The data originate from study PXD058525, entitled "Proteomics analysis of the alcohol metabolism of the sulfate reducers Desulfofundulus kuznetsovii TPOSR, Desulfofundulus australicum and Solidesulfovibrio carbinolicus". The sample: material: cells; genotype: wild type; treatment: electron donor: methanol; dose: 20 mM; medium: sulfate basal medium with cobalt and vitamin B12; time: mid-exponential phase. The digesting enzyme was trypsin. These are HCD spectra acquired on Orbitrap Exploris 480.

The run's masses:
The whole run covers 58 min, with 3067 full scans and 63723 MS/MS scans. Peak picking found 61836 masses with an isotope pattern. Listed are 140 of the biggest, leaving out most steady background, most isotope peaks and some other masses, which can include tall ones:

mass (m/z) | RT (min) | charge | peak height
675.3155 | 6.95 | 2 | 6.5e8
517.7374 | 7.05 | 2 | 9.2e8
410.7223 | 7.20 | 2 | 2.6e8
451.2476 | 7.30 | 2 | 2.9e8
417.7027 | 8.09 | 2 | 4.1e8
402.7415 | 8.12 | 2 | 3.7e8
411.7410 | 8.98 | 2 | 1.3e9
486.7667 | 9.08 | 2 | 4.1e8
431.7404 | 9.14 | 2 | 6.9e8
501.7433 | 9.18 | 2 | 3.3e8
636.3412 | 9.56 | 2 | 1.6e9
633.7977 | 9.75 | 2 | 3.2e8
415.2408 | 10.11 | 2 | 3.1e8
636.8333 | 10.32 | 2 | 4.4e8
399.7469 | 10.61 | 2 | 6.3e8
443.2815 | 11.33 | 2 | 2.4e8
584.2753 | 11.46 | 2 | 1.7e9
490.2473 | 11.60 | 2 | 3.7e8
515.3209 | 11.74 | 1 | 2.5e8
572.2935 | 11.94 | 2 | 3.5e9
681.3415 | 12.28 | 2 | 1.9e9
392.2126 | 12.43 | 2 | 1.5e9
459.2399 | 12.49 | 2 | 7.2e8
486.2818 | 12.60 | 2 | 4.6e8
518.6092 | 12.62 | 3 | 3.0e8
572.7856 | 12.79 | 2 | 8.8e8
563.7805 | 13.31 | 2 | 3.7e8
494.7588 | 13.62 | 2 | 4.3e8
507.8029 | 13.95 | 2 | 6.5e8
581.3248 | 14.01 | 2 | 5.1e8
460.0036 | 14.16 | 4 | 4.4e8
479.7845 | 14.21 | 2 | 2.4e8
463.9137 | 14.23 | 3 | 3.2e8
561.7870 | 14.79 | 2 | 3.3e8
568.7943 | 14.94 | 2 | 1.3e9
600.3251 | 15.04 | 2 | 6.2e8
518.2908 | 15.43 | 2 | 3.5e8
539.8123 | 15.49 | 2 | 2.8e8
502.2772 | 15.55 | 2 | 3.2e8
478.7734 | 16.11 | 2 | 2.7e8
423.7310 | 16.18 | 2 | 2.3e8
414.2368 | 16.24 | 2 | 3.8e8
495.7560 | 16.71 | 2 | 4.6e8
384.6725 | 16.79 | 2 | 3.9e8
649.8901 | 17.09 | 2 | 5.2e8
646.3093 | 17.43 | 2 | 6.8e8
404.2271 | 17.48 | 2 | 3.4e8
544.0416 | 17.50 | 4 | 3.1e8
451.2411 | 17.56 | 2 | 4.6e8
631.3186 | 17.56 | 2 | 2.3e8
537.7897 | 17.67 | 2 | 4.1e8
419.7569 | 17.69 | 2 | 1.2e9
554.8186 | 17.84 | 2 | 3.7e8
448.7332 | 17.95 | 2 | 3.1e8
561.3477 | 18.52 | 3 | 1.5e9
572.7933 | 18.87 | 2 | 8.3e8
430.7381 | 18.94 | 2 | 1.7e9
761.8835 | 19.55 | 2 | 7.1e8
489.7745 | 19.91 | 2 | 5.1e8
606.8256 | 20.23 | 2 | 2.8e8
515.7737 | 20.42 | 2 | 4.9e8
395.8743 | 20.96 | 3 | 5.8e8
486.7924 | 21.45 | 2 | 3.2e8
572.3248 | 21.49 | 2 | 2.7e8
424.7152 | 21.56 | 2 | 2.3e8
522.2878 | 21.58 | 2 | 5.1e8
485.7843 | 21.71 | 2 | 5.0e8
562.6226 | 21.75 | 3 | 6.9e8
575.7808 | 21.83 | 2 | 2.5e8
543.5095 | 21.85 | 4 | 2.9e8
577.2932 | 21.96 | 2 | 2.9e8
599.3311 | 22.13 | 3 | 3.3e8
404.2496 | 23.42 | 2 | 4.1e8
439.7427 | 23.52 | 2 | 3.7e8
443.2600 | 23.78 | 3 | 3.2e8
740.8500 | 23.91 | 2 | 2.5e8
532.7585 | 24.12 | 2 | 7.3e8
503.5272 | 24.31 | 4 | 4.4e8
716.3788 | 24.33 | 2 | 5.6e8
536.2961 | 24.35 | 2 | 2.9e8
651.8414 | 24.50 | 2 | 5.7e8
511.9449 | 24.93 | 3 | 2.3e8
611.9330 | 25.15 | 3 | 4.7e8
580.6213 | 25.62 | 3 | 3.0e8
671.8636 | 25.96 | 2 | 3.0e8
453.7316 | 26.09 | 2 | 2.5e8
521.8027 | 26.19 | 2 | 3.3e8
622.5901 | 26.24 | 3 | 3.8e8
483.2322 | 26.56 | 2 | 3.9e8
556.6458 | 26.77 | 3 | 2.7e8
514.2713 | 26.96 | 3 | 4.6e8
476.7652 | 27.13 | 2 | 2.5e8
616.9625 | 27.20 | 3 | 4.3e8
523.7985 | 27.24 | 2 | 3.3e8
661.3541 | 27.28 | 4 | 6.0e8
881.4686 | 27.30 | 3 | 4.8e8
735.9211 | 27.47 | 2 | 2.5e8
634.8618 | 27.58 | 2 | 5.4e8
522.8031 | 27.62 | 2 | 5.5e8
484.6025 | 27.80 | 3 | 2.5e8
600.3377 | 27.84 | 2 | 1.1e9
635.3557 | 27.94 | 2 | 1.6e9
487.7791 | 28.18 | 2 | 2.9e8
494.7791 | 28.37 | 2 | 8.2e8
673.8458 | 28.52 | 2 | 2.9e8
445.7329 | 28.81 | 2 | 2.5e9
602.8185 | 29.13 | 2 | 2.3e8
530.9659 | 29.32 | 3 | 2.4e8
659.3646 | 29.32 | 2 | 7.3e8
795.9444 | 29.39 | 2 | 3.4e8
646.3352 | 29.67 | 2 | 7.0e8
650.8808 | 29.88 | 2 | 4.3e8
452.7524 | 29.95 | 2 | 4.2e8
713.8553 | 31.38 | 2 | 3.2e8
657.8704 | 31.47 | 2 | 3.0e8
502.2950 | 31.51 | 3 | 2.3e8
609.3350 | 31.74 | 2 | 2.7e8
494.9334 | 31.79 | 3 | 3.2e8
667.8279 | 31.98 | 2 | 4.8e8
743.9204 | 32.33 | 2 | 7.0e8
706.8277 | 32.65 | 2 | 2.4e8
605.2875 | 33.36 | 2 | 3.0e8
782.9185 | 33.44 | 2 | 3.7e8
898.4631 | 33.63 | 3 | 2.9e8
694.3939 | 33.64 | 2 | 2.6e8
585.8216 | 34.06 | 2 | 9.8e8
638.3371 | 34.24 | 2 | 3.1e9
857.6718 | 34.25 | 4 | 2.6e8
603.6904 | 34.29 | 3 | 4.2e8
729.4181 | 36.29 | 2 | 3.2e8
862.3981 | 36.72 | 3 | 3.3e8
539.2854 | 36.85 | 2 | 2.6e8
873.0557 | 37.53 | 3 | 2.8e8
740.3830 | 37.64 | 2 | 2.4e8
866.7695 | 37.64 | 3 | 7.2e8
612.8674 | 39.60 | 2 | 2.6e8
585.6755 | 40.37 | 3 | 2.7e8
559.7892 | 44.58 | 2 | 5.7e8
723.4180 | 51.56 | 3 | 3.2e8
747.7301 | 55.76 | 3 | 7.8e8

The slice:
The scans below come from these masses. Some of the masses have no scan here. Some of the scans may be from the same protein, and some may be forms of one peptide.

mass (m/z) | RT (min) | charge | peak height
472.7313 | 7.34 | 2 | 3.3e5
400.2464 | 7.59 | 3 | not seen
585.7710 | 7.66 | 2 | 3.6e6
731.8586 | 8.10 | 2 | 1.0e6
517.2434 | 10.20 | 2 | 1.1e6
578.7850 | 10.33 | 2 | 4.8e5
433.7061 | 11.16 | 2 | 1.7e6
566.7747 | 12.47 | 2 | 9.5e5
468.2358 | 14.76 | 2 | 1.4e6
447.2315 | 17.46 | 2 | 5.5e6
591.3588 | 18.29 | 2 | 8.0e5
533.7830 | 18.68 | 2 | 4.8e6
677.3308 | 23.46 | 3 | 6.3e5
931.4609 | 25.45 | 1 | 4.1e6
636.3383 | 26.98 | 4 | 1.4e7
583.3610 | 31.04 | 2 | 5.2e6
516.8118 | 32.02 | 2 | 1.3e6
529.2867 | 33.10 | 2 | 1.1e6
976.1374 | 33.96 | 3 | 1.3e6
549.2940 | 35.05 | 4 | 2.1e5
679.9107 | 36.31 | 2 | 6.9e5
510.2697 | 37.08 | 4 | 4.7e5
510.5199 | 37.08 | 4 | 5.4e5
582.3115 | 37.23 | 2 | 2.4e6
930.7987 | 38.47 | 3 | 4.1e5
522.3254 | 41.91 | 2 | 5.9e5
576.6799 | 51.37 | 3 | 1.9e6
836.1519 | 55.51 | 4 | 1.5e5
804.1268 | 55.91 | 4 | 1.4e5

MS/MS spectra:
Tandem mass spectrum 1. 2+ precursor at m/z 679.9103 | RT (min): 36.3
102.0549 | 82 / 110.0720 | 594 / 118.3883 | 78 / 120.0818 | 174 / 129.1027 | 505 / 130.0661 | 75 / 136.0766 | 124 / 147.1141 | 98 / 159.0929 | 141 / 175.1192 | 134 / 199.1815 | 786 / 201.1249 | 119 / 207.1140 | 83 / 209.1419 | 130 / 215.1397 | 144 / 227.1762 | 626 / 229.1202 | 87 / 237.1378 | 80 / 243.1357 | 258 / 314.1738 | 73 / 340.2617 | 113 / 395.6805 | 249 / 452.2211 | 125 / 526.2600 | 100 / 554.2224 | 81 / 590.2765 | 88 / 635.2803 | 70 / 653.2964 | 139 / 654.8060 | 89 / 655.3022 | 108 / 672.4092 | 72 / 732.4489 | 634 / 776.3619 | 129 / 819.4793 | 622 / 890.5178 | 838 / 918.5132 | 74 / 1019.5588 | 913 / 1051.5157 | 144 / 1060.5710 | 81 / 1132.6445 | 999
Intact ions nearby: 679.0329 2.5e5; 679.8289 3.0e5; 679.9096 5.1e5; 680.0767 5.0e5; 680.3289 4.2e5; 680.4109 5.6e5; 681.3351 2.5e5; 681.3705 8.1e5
Peak identities:
102.0549 → imm. E
136.0766 → imm. Y
175.1192 → y1
199.1815 → a2
215.1397 → internal LE-CO
227.1762 → b2
243.1357 → internal LE
314.1738 → internal LEA
340.2617 → b3
732.4489 → y6
819.4793 → y7
890.5178 → y8
1019.5588 → y9
1132.6445 → y10
Assignment: LILEASPAYLIR
Conf.: very high

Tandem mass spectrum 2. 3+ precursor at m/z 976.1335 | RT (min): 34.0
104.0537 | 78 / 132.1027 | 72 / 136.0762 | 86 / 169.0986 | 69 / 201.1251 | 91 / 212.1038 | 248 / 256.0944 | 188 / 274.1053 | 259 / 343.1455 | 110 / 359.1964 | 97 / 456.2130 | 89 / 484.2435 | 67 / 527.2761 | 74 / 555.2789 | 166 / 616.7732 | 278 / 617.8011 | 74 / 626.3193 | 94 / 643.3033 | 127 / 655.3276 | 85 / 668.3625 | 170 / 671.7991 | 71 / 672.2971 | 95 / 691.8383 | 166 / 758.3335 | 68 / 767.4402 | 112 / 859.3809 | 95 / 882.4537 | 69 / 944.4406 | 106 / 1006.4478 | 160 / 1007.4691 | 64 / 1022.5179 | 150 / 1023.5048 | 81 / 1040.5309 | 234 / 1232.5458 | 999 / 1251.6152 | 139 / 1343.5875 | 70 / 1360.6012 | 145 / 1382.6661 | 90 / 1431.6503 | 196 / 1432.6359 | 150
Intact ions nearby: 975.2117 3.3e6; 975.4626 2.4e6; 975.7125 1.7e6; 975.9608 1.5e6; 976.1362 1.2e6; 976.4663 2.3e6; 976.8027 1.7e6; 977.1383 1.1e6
Peak identities:
104.0537 → imm. M
169.0986 → b2
212.1038 → internal PN
256.0944 → internal DGT-H2O
274.1053 → internal DGT
343.1455 → internal PNM
456.2130 → b5
484.2435 → internal PASEV
555.2789 → b6
616.7732 → y10++
643.3033 → y5
655.3276 → internal PNMLAQ
668.3625 → b7
671.7991 → y11-H2O++
672.2971 → y11-NH3++
758.3335 → y6
767.4402 → b8
859.3809 → y7
882.4537 → b9
1006.4478 → y8
1022.5179 → b11-H2O
1040.5309 → b11
1232.5458 → y10
1251.6152 → b13
1343.5875 → y11-NH3
1360.6012 → y11
1382.6661 → b14
1431.6503 → y12
Assignment: APASEVIVDGTPNMLAQPEFTDAEHMR
Conf.: high

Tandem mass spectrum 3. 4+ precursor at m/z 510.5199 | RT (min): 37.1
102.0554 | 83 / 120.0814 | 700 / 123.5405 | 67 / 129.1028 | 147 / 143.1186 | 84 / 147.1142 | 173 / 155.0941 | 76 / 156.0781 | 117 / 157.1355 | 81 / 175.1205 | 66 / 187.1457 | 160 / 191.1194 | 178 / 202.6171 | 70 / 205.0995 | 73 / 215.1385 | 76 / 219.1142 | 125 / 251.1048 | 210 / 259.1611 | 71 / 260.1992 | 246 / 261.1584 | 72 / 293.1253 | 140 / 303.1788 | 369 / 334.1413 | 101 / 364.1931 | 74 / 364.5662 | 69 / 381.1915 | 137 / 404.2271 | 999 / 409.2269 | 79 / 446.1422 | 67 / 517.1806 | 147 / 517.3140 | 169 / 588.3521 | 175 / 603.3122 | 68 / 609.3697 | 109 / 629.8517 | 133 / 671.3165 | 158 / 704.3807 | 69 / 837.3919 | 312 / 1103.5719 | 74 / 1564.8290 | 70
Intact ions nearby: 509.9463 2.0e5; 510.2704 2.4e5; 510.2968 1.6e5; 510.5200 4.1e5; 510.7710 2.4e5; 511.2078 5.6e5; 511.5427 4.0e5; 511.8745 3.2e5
Peak identities:
102.0554 → imm. E
120.0814 → imm. F
175.1205 → y1
187.1457 → internal IT-CO
191.1194 → a2
202.6171 → y4++
215.1385 → internal IT
219.1142 → b2
259.1611 → y5++
303.1788 → y3
334.1413 → b3
381.1915 → internal HKD
404.2271 → y4
517.3140 → y5
588.3521 → y6
Assignment: FADYLHKDAFLEAITGAR via the M+1 peak
Conf.: high

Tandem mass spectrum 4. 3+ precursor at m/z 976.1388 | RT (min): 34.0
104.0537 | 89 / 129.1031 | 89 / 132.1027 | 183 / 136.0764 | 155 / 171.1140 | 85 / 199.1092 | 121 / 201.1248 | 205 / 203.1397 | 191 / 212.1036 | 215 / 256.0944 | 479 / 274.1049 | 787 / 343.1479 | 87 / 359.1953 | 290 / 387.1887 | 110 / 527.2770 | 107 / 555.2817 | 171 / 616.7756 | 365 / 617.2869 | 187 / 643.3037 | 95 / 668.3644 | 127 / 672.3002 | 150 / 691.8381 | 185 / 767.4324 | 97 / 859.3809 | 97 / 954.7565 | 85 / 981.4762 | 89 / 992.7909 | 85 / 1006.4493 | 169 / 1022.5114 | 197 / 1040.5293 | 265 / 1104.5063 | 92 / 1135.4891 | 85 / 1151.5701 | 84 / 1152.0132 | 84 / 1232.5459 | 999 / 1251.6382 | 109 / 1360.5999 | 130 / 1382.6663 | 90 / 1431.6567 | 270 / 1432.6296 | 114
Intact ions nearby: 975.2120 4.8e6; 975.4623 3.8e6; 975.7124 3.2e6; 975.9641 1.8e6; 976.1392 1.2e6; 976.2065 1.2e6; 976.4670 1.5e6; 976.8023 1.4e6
Same precursor as scan 2 and at about the same time. The peaks in common include that scan's b14, y5, y7, y8, y10, y10++, y11 and y12.
Peak identities:
104.0537 → imm. M
171.1140 → internal TP-CO
199.1092 → internal TP
212.1036 → internal PN
256.0944 → internal DGT-H2O
274.1049 → internal DGT
343.1479 → internal PNM
387.1887 → internal ASEV
555.2817 → b6
616.7756 → y10++
643.3037 → y5
668.3644 → b7
672.3002 → y11-NH3++
767.4324 → b8
859.3809 → y7
1006.4493 → y8
1022.5114 → b11-H2O
1040.5293 → b11
1135.4891 → y9
1232.5459 → y10
1251.6382 → b13
1360.5999 → y11
1382.6663 → b14
1431.6567 → y12
Assignment: APASEVIVDGTPNMLAQPEFTDAEHMR
Conf.: very high

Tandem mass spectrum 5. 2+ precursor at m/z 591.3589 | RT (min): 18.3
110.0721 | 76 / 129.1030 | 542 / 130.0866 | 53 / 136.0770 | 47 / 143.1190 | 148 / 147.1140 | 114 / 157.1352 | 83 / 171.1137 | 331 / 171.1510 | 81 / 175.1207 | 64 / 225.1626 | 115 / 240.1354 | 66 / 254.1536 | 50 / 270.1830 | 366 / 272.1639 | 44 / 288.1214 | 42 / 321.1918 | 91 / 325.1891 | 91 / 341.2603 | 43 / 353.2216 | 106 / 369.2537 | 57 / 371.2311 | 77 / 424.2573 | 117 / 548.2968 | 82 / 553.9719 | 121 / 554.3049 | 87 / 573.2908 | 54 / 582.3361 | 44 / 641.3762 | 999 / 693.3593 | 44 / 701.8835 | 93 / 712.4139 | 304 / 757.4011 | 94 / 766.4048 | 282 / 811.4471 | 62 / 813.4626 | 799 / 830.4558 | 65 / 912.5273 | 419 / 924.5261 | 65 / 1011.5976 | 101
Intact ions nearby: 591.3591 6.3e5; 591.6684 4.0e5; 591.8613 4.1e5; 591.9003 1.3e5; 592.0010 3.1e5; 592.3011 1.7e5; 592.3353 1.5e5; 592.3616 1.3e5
Peak identities:
143.1190 → a2
171.1137 → b2
175.1207 → y1
240.1354 → internal APA
254.1536 → internal VTA-H2O
270.1830 → b3
272.1639 → internal VTA
321.1918 → y7++
369.2537 → b4
371.2311 → internal AVVT
641.3762 → y7
712.4139 → y8
813.4626 → y9
912.5273 → y10
1011.5976 → y11
Assignment: VAVVTAPAGAAVR
Conf.: very high

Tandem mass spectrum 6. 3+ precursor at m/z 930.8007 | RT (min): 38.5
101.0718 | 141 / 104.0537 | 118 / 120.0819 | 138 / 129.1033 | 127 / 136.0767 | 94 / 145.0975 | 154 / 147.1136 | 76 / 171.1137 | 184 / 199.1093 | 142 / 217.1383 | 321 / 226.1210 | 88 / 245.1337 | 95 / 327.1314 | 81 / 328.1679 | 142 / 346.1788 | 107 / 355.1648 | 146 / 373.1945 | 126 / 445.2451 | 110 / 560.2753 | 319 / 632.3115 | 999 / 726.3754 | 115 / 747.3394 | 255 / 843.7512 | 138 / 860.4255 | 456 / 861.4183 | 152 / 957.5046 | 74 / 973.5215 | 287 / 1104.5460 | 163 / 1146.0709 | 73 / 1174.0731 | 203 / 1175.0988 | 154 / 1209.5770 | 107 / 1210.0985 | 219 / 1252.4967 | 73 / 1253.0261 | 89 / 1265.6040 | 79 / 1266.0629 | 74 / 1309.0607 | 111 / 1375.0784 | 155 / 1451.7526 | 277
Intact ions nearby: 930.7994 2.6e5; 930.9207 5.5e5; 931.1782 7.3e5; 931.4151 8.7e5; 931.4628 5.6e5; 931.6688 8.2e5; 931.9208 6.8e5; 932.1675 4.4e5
Peak identities:
101.0718 → imm. Q
104.0537 → imm. M
120.0819 → imm. F
136.0767 → imm. Y
217.1383 → a2
245.1337 → b2
373.1945 → b3
726.3754 → y13++
1174.0731 → y21++
1209.5770 → y22++
1451.7526 → y13
Assignment: MLQAGFDDYVAKPIDMHELDAALAR
Conf.: low

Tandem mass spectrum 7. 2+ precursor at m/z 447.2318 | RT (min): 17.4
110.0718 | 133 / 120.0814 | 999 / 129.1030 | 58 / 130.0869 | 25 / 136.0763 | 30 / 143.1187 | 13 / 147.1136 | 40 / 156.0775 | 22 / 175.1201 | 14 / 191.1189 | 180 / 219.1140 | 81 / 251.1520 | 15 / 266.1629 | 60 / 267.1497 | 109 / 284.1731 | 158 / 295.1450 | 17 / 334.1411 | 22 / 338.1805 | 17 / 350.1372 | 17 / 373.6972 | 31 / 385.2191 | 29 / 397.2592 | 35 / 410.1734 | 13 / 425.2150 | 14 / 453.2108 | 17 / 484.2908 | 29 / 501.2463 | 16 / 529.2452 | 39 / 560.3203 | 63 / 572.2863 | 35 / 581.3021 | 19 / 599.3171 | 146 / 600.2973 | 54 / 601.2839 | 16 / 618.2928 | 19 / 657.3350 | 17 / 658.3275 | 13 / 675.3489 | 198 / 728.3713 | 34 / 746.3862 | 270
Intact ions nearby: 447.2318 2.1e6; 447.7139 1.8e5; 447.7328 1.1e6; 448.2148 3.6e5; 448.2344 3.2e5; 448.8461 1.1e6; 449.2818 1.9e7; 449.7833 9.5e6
Peak identities:
110.0718 → imm. H
120.0814 → imm. F
129.1030 → y1-H2O
130.0869 → y1-NH3
136.0763 → imm. Y
147.1136 → y1
191.1189 → a2
219.1140 → b2
251.1520 → internal LH
266.1629 → y2-H2O
267.1497 → y2-NH3
284.1731 → y2
334.1411 → b3
338.1805 → y5++
350.1372 → internal ADY
373.6972 → y6++
397.2592 → y3
529.2452 → internal DYLH
560.3203 → y4
657.3350 → y5-H2O
658.3275 → y5-NH3
675.3489 → y5
728.3713 → y6-H2O
746.3862 → y6
Assignment: FADYLHK
Conf.: very high

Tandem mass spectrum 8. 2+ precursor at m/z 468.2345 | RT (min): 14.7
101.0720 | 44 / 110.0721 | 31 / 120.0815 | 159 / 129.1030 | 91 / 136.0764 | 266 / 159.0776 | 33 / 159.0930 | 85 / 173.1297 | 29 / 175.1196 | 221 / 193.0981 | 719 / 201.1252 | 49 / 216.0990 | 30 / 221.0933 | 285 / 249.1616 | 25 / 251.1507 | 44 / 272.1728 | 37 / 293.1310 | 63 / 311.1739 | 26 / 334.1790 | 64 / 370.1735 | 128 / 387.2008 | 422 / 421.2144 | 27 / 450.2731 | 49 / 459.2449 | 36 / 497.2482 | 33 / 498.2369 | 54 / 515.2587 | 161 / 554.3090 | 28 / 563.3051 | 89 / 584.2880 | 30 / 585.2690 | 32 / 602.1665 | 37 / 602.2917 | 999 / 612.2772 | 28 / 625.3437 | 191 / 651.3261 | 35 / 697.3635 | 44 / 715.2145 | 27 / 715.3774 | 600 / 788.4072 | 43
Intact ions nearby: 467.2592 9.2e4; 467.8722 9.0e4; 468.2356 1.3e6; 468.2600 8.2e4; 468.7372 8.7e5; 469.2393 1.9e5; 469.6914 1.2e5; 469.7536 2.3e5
Peak identities:
101.0720 → imm. Q
136.0764 → imm. Y
173.1297 → internal LS-CO
175.1196 → y1
193.0981 → a2
201.1252 → internal LS
216.0990 → internal SQ
221.0933 → b2
334.1790 → b3
370.1735 → y3-NH3
387.2008 → y3
421.2144 → b4
497.2482 → y4-H2O
498.2369 → y4-NH3
515.2587 → y4
584.2880 → y5-H2O
585.2690 → y5-NH3
602.2917 → y5
697.3635 → y6-H2O
715.3774 → y6
Assignment: GYLSQPDR
Conf.: very high

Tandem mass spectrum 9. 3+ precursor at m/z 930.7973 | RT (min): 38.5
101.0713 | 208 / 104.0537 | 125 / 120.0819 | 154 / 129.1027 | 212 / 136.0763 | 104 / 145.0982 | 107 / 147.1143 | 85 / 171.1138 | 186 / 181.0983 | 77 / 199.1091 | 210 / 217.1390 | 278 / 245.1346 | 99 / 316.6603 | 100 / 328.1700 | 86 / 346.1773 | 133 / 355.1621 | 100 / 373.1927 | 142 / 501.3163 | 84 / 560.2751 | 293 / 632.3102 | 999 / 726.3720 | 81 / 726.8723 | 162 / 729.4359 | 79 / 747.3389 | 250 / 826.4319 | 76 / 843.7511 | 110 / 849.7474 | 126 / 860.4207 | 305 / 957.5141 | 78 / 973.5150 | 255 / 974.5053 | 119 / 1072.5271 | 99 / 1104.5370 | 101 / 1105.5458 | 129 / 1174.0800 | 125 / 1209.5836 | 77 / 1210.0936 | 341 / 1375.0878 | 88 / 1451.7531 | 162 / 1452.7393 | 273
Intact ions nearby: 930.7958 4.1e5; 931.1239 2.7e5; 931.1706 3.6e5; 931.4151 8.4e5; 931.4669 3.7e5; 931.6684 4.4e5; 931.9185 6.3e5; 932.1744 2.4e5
Peak identities:
101.0713 → imm. Q
104.0537 → imm. M
120.0819 → imm. F
136.0763 → imm. Y
217.1390 → a2
245.1346 → b2
373.1927 → b3
501.3163 → y5
726.3720 → y13++
729.4359 → y7
1174.0800 → y21++
1209.5836 → y22++
1451.7531 → y13
Assignment: MLQAGFDDYVAKPIDMHELDAALAR
Conf.: high

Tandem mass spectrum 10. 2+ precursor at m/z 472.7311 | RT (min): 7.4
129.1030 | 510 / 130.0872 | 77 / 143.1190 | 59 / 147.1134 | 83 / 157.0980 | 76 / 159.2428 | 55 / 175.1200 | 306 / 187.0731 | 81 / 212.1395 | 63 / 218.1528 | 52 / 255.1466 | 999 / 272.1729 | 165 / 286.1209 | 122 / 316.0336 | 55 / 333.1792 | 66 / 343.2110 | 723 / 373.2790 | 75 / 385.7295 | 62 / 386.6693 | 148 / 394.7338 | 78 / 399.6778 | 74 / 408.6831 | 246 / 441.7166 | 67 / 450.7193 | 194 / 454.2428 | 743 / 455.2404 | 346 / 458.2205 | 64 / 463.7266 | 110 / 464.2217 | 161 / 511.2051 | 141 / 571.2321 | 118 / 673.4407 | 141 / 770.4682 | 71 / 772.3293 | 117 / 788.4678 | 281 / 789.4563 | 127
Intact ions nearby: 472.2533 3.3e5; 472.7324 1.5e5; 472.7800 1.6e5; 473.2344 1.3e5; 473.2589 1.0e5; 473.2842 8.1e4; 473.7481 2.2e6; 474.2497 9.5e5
Peak identities: no ion series assigned
Assignment: no reliable match

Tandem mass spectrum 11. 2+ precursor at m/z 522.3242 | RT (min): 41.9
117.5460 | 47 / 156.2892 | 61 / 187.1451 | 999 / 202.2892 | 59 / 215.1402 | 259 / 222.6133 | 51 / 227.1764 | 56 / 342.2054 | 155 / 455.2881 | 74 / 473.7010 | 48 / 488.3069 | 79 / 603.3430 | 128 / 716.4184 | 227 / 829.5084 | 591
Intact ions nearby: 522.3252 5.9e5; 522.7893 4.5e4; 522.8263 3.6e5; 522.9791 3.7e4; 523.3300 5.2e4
Peak identities:
187.1451 → a2
215.1402 → b2
227.1764 → internal IL
342.2054 → internal LLD
455.2881 → internal ILLD
488.3069 → y4
603.3430 → y5
716.4184 → y6
829.5084 → y7
Assignment: TILLDLLDK
Conf.: very high

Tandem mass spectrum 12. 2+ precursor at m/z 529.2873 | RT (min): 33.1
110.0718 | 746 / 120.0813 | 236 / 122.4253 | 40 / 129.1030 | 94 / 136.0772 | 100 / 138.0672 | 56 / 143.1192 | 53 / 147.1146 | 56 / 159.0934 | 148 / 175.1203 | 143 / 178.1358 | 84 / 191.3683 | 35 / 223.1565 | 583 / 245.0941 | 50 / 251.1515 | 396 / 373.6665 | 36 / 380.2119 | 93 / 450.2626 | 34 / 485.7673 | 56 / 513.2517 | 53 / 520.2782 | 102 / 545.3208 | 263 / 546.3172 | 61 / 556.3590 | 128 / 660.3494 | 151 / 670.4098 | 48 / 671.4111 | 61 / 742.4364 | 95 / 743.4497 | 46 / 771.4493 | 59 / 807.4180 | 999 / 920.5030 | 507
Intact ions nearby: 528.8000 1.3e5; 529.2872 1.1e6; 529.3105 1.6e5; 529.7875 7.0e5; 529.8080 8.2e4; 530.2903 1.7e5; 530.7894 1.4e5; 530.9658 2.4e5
Peak identities:
110.0718 → imm. H
120.0813 → imm. F
159.0934 → imm. W
175.1203 → y1
223.1565 → a2
251.1515 → b2
380.2119 → b3-H2O
513.2517 → b4
520.2782 → precursor-H2O++
545.3208 → y4
660.3494 → y5
807.4180 → y6
920.5030 → y7
Assignment: HLFDLWAR
Conf.: very high

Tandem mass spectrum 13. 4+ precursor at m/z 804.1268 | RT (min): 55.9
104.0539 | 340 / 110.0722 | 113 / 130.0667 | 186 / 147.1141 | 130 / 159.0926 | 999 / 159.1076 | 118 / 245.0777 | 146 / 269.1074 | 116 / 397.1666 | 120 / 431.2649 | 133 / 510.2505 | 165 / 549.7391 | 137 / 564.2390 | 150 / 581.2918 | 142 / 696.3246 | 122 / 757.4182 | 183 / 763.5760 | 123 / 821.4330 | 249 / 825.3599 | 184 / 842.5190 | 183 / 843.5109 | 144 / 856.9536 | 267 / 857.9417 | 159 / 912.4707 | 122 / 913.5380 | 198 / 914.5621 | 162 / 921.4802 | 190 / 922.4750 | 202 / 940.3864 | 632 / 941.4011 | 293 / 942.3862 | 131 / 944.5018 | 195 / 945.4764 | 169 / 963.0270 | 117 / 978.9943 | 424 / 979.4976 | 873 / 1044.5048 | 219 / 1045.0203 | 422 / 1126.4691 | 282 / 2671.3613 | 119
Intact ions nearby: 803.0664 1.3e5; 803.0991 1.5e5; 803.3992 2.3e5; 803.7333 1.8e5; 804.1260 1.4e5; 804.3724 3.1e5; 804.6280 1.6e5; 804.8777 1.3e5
Peak identities:
104.0539 → imm. M
110.0722 → imm. H
147.1141 → y1
159.0926 → imm. W
245.0777 → internal DE
269.1074 → b2
397.1666 → b3
431.2649 → y4
510.2505 → b4
581.2918 → b5
696.3246 → b6
821.4330 → y15++
825.3599 → b7
842.5190 → y8
856.9536 → y16++
912.4707 → y17-H2O++
913.5380 → y9
921.4802 → y17++
940.3864 → b8
978.9943 → y18++
979.4976 → y18++ iso1
1044.5048 → y19++
1126.4691 → b9
Assignment: MHQLADEDWMDEAEDFSHLAGQLLNAVK
Conf.: very high

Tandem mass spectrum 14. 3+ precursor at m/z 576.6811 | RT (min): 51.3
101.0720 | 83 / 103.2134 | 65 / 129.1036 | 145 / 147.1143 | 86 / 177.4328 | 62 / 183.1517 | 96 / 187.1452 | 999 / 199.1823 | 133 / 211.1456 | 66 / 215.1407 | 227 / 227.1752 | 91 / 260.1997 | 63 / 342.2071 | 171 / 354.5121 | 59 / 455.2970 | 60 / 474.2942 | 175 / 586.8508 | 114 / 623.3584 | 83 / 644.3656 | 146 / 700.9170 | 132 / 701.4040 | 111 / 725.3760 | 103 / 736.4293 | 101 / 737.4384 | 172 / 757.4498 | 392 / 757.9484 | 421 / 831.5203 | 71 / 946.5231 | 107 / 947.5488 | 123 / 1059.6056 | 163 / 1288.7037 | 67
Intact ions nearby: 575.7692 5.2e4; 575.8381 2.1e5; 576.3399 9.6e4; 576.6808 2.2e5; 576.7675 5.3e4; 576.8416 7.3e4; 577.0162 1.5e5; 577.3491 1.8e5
Peak identities:
129.1036 → y1-H2O
147.1143 → y1
187.1452 → a2
199.1823 → internal IL-CO
215.1407 → b2
227.1752 → internal IL
260.1997 → y2
342.2071 → internal LLD
586.8508 → y10++
644.3656 → y11++
700.9170 → y12++
757.4498 → y13++
757.9484 → y13++ iso1
946.5231 → y8
1059.6056 → y9
Assignment: TILLDLLDKTVNELK
Conf.: very high

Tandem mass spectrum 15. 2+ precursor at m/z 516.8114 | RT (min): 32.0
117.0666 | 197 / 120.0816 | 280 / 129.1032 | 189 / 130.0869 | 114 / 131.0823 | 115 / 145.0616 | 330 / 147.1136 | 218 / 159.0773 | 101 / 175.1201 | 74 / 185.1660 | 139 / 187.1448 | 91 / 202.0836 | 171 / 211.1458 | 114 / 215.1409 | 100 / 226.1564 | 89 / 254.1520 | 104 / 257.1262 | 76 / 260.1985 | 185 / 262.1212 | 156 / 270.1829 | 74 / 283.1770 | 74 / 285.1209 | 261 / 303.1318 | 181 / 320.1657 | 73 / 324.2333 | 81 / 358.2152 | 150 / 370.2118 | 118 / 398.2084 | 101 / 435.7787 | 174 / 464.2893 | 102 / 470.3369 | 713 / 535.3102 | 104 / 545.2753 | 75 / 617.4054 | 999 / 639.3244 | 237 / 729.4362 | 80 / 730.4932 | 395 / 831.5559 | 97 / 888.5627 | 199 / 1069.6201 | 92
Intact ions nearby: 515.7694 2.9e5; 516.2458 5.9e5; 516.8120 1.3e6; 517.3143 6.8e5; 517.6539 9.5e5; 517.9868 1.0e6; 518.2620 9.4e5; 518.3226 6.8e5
Peak identities:
117.0666 → a2
120.0816 → imm. F
129.1032 → y1-H2O
130.0869 → y1-NH3
131.0823 → internal GT-CO
145.0616 → b2
147.1136 → y1
159.0773 → internal GT
187.1448 → internal TI-CO
202.0836 → b3
211.1458 → internal PI
215.1409 → internal TI
260.1985 → y2
285.1209 → b4-H2O
303.1318 → b4
358.2152 → internal IFP
398.2084 → b5-H2O
435.7787 → y8-H2O++
464.2893 → y9-H2O++
470.3369 → y4
545.2753 → b6-H2O
617.4054 → y5
730.4932 → y6
888.5627 → y8
Assignment: SGGTIFPIIK
Conf.: very high

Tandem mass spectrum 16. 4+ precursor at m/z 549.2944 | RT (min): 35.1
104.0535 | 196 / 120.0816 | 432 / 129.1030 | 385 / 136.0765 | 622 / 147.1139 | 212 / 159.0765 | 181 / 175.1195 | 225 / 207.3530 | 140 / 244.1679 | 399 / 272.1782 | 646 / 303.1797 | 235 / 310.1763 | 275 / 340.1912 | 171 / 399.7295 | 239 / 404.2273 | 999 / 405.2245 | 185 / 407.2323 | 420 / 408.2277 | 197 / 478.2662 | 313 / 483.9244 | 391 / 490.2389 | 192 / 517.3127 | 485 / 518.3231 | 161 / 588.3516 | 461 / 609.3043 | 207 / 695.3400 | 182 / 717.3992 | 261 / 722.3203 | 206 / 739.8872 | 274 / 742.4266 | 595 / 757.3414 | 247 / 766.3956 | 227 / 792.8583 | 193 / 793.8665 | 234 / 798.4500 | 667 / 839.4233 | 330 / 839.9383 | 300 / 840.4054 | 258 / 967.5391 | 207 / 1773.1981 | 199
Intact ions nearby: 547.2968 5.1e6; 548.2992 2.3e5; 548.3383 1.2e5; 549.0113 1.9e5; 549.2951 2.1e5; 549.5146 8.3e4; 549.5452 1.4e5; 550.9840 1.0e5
Peak identities:
120.0816 → imm. F
136.0765 → imm. Y
175.1195 → y1
303.1797 → y3
404.2273 → y4
407.2323 → y8-NH3++
490.2389 → b4
517.3127 → y5
588.3516 → y6
609.3043 → b10++
717.3992 → y7
766.3956 → b6
839.4233 → b14++
Assignment: RFADYLHKDAFLEAITGAR
Conf.: very high

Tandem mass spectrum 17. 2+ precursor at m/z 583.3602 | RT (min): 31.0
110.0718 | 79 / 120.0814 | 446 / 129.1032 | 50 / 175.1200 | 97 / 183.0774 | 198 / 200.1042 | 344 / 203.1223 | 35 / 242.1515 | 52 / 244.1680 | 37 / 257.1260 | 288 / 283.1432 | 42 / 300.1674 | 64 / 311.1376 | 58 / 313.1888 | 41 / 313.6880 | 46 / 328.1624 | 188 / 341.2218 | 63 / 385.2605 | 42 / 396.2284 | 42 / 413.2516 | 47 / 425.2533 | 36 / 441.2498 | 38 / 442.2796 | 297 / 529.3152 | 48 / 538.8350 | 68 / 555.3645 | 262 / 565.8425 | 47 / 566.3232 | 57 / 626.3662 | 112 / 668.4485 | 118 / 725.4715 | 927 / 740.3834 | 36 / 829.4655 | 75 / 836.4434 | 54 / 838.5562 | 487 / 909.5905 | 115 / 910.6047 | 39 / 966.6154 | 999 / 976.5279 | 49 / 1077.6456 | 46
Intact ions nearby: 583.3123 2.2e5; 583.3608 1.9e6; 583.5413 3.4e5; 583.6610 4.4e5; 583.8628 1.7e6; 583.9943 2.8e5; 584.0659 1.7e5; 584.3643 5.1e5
Peak identities:
175.1200 → y1
183.0774 → b2-NH3
200.1042 → b2
242.1515 → internal GAI
257.1260 → b3
300.1674 → a4
311.1376 → b4-NH3
328.1624 → b4
341.2218 → internal GLIG
385.2605 → y3
413.2516 → a5
425.2533 → y4-NH3
441.2498 → b5
442.2796 → y4
555.3645 → y5
668.4485 → y6
725.4715 → y7
838.5562 → y8
909.5905 → y9
966.6154 → y10
1077.6456 → y11-NH3
Assignment: AQGAIGLIGPLR
Conf.: very high
Another precursor seems to contribute: RPFVSLEFFPPKER/3 at m/z 583.66, with y4 529.3152, y5 626.3662, b7 829.4655, b8 976.5279

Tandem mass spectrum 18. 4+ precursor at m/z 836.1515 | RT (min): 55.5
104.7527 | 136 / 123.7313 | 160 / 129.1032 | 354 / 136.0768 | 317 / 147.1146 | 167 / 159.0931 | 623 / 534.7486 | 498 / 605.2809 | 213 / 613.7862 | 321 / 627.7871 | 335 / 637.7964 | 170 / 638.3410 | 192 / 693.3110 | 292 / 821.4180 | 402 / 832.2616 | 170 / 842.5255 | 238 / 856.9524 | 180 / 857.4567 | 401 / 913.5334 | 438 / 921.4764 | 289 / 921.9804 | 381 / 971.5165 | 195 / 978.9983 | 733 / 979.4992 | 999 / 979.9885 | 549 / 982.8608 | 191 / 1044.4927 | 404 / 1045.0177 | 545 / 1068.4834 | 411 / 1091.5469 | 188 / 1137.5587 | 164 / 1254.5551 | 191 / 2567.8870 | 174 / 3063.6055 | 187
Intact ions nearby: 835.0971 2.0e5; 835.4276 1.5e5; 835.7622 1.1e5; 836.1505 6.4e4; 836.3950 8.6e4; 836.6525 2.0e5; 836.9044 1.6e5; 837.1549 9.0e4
Relative to scan 13, this peptide measures about 128.10 Da heavier. Shared peaks include that scan's y1, y8, y9, y15++, y16++, y17++, y18++ and y19++. Moved by the same mass: that scan's b4 to 638.3410 (b5 here), b8 to 1068.4834 (b9 here), b9 to 1254.5551 (b10 here).
Peak identities:
129.1032 → y1-H2O
147.1146 → y1
159.0931 → imm. W
534.7486 → b9++
627.7871 → b10++
638.3410 → b5
693.3110 → b11++
821.4180 → y15++
842.5255 → y8
856.9524 → y16++
913.5334 → y9
921.4764 → y17++
921.9804 → y17++ iso1
978.9983 → y18++
979.4992 → y18++ iso1
1044.4927 → y19++
1068.4834 → b9
1137.5587 → y20++
1254.5551 → b10
Assignment: KMHQLADEDWMDEAEDFSHLAGQLLNAVK
Conf.: high

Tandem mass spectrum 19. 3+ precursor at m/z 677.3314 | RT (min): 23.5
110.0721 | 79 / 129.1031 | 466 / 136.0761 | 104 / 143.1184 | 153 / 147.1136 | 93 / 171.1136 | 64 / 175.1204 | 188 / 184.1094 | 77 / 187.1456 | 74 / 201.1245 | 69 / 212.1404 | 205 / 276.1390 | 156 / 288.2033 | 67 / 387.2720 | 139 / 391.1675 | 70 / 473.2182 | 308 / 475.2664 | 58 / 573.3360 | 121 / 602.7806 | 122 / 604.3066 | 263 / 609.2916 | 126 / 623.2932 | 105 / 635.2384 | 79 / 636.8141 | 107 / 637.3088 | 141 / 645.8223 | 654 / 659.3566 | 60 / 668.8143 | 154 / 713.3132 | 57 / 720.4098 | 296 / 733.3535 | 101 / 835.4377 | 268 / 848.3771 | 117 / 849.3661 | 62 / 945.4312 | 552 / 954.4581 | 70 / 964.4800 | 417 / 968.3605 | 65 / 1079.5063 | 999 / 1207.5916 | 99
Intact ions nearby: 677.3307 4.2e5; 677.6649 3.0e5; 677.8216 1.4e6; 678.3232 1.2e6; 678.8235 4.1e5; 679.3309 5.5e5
Peak identities:
175.1204 → y1
473.2182 → y8++
475.2664 → y4
604.3066 → y5
733.3535 → y6
848.3771 → y7
945.4312 → y8
954.4581 → b9-H2O
Assignment: IQSQVEDATLPDEESVNR
Conf.: high
Another precursor seems to contribute: M(ox)KDEDFADVIR/2 at m/z 677.82, with b2 276.1390, y2 288.2033, y3 387.2720, b3 391.1675, y5 573.3360, b5 635.2384, y6 720.4098, y7 835.4377, y8 964.4800, y9 1079.5063

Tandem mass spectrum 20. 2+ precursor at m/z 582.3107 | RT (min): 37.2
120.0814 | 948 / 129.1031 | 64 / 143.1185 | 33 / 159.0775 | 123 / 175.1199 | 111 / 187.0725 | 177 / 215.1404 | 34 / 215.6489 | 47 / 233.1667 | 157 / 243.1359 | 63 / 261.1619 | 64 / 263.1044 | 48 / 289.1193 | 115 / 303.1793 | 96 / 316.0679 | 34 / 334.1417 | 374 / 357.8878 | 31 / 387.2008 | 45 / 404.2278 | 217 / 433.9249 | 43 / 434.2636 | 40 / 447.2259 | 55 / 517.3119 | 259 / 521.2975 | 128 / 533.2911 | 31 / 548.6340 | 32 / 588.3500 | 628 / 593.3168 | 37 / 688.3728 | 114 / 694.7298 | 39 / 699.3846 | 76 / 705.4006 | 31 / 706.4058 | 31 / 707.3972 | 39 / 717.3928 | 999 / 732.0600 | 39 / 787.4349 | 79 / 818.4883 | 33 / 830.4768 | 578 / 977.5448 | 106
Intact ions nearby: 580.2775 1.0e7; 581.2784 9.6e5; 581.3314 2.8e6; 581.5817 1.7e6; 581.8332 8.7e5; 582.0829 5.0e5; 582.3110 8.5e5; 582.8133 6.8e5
Compared with scan 16, this peptide measures about 1030.54 Da lighter. Recurring here: that scan's y1, y3, y4, y5, y6 and y7.
Peak identities:
120.0814 → imm. F
159.0775 → a2
175.1199 → y1
187.0725 → b2
215.1404 → internal IT
233.1667 → internal FL-CO
243.1359 → internal LE
261.1619 → internal FL
303.1793 → y3
334.1417 → b3
387.2008 → y4-NH3
404.2278 → y4
447.2259 → b4
517.3119 → y5
588.3500 → y6
699.3846 → y7-H2O
717.3928 → y7
830.4768 → y8
977.5448 → y9
Assignment: DAFLEAITGAR
Conf.: very high

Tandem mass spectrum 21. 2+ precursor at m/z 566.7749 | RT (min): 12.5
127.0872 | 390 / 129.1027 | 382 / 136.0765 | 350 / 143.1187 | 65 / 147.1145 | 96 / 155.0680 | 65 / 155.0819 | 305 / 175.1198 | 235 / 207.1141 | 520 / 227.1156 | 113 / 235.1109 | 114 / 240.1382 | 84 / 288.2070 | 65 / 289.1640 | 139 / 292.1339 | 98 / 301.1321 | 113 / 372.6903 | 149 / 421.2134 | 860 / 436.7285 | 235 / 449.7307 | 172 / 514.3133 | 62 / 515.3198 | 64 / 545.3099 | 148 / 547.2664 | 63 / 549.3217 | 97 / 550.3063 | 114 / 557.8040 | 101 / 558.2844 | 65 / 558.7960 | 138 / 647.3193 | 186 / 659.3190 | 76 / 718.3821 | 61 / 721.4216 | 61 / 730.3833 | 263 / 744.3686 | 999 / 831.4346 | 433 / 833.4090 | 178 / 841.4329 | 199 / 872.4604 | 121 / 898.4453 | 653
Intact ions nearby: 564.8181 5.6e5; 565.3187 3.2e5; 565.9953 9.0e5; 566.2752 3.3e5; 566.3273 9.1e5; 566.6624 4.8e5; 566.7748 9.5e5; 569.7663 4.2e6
Peak identities:
127.0872 → internal GP-CO
136.0765 → imm. Y
155.0819 → internal GP
175.1198 → y1
207.1141 → a2
235.1109 → b2
289.1640 → y2
292.1339 → b3
372.6903 → y6++
421.2134 → y7++
449.7307 → y8++
647.3193 → y5
744.3686 → y6
841.4329 → y7
898.4453 → y8
Assignment: AYGPPTQENR
Conf.: very high

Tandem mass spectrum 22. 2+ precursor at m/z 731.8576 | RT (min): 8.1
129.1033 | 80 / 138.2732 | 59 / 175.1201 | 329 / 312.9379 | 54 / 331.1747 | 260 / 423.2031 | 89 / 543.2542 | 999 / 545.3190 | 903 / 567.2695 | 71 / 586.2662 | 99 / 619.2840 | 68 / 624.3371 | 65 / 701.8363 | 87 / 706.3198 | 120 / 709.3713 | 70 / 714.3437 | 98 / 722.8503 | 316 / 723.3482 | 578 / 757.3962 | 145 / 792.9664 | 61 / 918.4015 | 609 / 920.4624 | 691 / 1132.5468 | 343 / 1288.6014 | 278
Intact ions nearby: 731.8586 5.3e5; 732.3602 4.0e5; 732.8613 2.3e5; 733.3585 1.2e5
Peak identities:
175.1201 → y1
331.1747 → b3
543.2542 → b5
545.3190 → y5
706.3198 → b6
722.8503 → precursor-H2O++
723.3482 → precursor-NH3++
757.3962 → y7
918.4015 → b8
920.4624 → y8
1132.5468 → y10
1288.6014 → b12
Assignment: SSRPDYPDGGQKR
Conf.: high

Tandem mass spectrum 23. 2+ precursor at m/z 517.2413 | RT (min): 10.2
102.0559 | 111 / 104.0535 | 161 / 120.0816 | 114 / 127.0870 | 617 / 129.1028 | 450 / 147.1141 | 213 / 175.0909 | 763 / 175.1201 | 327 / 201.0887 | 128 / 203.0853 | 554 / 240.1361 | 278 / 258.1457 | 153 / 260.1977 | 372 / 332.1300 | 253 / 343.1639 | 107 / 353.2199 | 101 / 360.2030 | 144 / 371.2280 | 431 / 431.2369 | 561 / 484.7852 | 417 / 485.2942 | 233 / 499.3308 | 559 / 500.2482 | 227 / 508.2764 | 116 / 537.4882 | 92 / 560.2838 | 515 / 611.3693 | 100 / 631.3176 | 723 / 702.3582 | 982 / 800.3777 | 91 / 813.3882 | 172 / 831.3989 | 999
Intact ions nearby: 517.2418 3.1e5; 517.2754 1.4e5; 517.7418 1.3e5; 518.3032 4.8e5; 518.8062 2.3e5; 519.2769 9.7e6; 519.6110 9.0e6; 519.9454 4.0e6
Peak identities:
102.0559 → imm. E
104.0535 → imm. M
175.0909 → a2
175.1201 → y1
201.0887 → internal EA
203.0853 → b2
332.1300 → b3
343.1639 → y7-NH3++
360.2030 → y3
431.2369 → y4
560.2838 → y5
631.3176 → y6
702.3582 → y7
813.3882 → y8-H2O
831.3989 → y8
Assignment: AMEAAEAANR
Conf.: very high

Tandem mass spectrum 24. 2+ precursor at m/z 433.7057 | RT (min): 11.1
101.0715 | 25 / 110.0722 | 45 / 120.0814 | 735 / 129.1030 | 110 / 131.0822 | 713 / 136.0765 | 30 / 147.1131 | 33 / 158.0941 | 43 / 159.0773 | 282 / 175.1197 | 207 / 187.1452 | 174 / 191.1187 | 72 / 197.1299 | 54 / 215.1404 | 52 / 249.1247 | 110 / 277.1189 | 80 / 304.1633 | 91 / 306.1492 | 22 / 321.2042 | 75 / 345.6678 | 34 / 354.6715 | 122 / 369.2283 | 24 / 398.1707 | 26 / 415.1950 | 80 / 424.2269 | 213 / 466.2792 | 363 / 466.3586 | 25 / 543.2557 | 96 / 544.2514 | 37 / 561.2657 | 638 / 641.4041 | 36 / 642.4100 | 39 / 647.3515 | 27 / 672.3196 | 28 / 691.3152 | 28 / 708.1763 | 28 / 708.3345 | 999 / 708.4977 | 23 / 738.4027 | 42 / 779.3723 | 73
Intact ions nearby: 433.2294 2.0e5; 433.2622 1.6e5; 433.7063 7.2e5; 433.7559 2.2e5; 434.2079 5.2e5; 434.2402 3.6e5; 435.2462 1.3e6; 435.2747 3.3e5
Peak identities:
101.0715 → imm. Q
120.0814 → imm. F
131.0822 → a2
158.0941 → y1-NH3
159.0773 → b2
175.1197 → y1
249.1247 → internal FE-CO
277.1189 → internal FE
304.1633 → y2
306.1492 → b3
345.6678 → y5-H2O++
354.6715 → y5++
415.1950 → y3-NH3
543.2557 → y4-H2O
561.2657 → y4
691.3152 → y5-NH3
708.3345 → y5
779.3723 → y6
Assignment: SAFEQER
Conf.: very high

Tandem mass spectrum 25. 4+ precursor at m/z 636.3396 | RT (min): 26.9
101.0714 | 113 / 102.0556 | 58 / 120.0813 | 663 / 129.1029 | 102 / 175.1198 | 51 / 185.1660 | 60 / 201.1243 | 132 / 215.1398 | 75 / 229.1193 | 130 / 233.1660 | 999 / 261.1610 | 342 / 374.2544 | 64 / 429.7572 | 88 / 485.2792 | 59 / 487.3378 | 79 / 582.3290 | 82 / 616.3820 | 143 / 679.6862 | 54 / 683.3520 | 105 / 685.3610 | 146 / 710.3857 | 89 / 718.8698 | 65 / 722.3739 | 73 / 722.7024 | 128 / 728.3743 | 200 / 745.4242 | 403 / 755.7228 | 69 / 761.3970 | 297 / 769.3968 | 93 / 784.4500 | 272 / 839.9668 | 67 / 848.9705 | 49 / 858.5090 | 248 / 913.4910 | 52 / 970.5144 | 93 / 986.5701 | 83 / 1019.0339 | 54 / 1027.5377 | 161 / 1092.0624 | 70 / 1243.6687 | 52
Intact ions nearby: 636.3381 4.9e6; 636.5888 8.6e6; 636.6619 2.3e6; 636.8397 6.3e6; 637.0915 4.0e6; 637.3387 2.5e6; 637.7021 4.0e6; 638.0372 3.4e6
Peak identities:
101.0714 → imm. Q
102.0556 → imm. E
120.0813 → imm. F
175.1198 → y1
201.1243 → internal VE-CO
229.1193 → internal VE
233.1660 → a2
261.1610 → b2
374.2544 → y3
429.7572 → y7++
485.2792 → y8-NH3++
487.3378 → y4
582.3290 → internal PKVDAA
616.3820 → y5
685.3610 → y18+++
728.3743 → y19+++
745.4242 → y6
761.3970 → y20+++
784.4500 → y14++
839.9668 → y15-H2O++
848.9705 → y15++
858.5090 → y7
913.4910 → y16++
970.5144 → y17++
986.5701 → y8
1027.5377 → y18++
1092.0624 → y19++
1243.6687 → y11
Assignment: FIVENNEEPKVDAAQIEELKAR
Conf.: moderate

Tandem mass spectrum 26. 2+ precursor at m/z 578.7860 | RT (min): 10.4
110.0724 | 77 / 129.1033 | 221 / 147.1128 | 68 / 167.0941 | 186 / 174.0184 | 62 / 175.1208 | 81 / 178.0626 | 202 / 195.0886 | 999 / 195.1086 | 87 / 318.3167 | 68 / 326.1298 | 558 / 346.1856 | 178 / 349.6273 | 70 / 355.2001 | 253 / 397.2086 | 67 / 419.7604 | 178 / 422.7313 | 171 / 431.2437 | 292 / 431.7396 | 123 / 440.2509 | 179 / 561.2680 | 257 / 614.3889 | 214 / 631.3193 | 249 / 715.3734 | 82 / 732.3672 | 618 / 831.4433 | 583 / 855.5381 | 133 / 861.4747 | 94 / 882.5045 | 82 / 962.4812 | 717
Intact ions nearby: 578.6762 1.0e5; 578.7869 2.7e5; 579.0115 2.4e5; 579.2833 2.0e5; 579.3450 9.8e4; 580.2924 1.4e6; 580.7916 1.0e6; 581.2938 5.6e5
Peak identities:
110.0724 → imm. H
167.0941 → a2
175.1208 → y1
195.0886 → b2
326.1298 → b3
346.1856 → y3
631.3193 → y6
732.3672 → y7
831.4433 → y8
962.4812 → y9
Assignment: GHMVTAVDNGR
Conf.: very high

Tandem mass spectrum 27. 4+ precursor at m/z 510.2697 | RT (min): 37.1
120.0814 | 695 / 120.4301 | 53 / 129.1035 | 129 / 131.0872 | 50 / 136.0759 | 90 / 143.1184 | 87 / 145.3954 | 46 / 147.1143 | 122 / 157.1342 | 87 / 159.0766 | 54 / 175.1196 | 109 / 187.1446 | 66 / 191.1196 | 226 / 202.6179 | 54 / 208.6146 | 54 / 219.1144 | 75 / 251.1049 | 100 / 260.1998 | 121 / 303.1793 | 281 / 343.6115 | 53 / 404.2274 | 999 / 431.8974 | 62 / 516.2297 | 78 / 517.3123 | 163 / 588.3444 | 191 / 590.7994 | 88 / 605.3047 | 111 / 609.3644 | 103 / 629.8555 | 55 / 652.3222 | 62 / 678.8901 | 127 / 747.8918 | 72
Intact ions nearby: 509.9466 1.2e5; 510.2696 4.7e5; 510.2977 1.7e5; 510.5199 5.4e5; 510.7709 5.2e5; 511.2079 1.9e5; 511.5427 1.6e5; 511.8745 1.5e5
Against scan 16, the neutral mass is about 156.10 Da lighter. Shared peaks include that scan's y1, y3, y4, y5 and y6.
Peak identities:
120.0814 → imm. F
136.0759 → imm. Y
159.0766 → internal TG
175.1196 → y1
191.1196 → a2
202.6179 → y4++
219.1144 → b2
303.1793 → y3
404.2274 → y4
517.3123 → y5
588.3444 → y6
Assignment: FADYLHKDAFLEAITGAR
Conf.: high

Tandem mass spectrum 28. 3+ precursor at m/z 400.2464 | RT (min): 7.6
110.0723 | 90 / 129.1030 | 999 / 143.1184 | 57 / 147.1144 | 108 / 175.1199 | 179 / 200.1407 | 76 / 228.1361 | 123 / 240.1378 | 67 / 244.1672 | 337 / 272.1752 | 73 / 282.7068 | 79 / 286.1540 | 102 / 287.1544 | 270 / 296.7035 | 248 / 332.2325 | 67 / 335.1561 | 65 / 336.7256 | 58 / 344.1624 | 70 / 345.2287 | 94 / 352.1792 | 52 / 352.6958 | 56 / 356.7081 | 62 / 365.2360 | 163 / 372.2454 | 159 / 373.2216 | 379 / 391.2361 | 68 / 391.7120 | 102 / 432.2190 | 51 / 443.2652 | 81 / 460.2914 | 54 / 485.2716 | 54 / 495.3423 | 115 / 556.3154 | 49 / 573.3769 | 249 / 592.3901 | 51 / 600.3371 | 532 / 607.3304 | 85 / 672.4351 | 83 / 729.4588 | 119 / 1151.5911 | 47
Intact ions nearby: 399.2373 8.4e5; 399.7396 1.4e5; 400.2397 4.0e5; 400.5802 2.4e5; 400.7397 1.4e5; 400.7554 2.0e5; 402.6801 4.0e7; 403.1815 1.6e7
Peak identities:
110.0723 → imm. H
175.1199 → y1
296.7035 → b5++
345.2287 → b6++
352.6958 → y6++
365.2360 → b3-NH3
373.2216 → y3
495.3423 → b4
592.3901 → b5
607.3304 → y5
Assignment: KRPLPPHPTR
Conf.: very high

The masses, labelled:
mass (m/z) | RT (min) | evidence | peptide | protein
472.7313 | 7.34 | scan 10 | unassigned | -
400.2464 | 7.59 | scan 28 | KRPLPPHPTR | xseA
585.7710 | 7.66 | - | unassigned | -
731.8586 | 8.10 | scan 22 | SSRPDYPDGGQKR | rfaD
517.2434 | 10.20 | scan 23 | AMEAAEAANR | Sensory/regulatory protein RpfC (A0A4P6HYI3)
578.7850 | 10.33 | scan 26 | GHMVTAVDNGR | Sensory/regulatory protein RpfC (A0A4P6HYI3)
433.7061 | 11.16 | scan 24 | SAFEQER | hrcA
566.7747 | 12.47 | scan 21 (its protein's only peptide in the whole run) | AYGPPTQENR | Uncharacterized protein (A0A4P6HKA7) (rests on one peptide)
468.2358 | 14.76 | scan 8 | GYLSQPDR | rfaD
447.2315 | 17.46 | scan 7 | FADYLHK | rfaD
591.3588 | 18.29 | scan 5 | VAVVTAPAGAAVR | xseA
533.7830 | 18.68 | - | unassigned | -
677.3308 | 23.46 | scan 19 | IQSQVEDATLPDEESVNR | GAK system XXXCH domain-containing protein (A0A4P6HEZ4)
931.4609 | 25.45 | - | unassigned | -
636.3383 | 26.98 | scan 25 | FIVENNEEPKVDAAQIEELKAR (uncertain) | -
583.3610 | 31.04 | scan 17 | AQGAIGLIGPLR | hrcA
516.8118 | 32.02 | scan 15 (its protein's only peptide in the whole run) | SGGTIFPIIK | Anion permease (A0A4P6HTZ3) (rests on one peptide)
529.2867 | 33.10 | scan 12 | HLFDLWAR | rfaD
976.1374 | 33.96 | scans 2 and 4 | APASEVIVDGTPNMLAQPEFTDAEHMR | hrcA
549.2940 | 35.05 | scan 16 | RFADYLHKDAFLEAITGAR | rfaD
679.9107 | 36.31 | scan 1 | LILEASPAYLIR | Sensory/regulatory protein RpfC (A0A4P6HYI3)
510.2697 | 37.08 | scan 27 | FADYLHKDAFLEAITGAR | rfaD
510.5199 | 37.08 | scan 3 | FADYLHKDAFLEAITGAR via the M+1 peak | rfaD
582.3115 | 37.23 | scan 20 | DAFLEAITGAR | rfaD
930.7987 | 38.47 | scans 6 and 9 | MLQAGFDDYVAKPIDMHELDAALAR | Sensory/regulatory protein RpfC (A0A4P6HYI3)
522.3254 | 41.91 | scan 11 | TILLDLLDK | hrcA
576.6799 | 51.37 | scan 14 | TILLDLLDKTVNELK | hrcA
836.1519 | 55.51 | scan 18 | KMHQLADEDWMDEAEDFSHLAGQLLNAVK | GAK system XXXCH domain-containing protein (A0A4P6HEZ4)
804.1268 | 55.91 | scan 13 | MHQLADEDWMDEAEDFSHLAGQLLNAVK | GAK system XXXCH domain-containing protein (A0A4P6HEZ4)

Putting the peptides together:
- Scans 1, 9, 23 and 26: 4 peptides of Sensory/regulatory protein RpfC (C3Y92_03720, A0A4P6HYI3, Solidesulfovibrio carbinolicus). These scans cover residues 36-47, 272-281, 560-570 and 631-655 of its 681 residues. Scan 6 may belong here too.
- Scans 2, 4, 11, 14, 17 and 24: 5 peptides of Heat-inducible transcription repressor HrcA (hrcA, A0A4P6HJ00, Solidesulfovibrio carbinolicus). These scans cover residues 222-255, 265-279 and 309-320 of its 345 residues.
- Scans 3, 7, 8, 12, 16, 20, 22 and 27: 7 peptides of ADP-L-glycero-D-manno-heptose-6-epimerase (rfaD, A0A4P6HLI4, Solidesulfovibrio carbinolicus). These scans cover residues 46-64, 148-155, 204-216 and 314-321 of its 323 residues.
- Scans 5 and 28: 2 peptides of Exodeoxyribonuclease 7 large subunit (xseA, A0A4P6I0X3, Solidesulfovibrio carbinolicus). These scans cover residues 147-169 of its 469 residues.
- Scans 13, 18 and 19: 3 peptides of GAK system XXXCH domain-containing protein (C3Y92_00060, A0A4P6HEZ4, Solidesulfovibrio carbinolicus). These scans cover residues 17-34 and 41-69 of its 96 residues.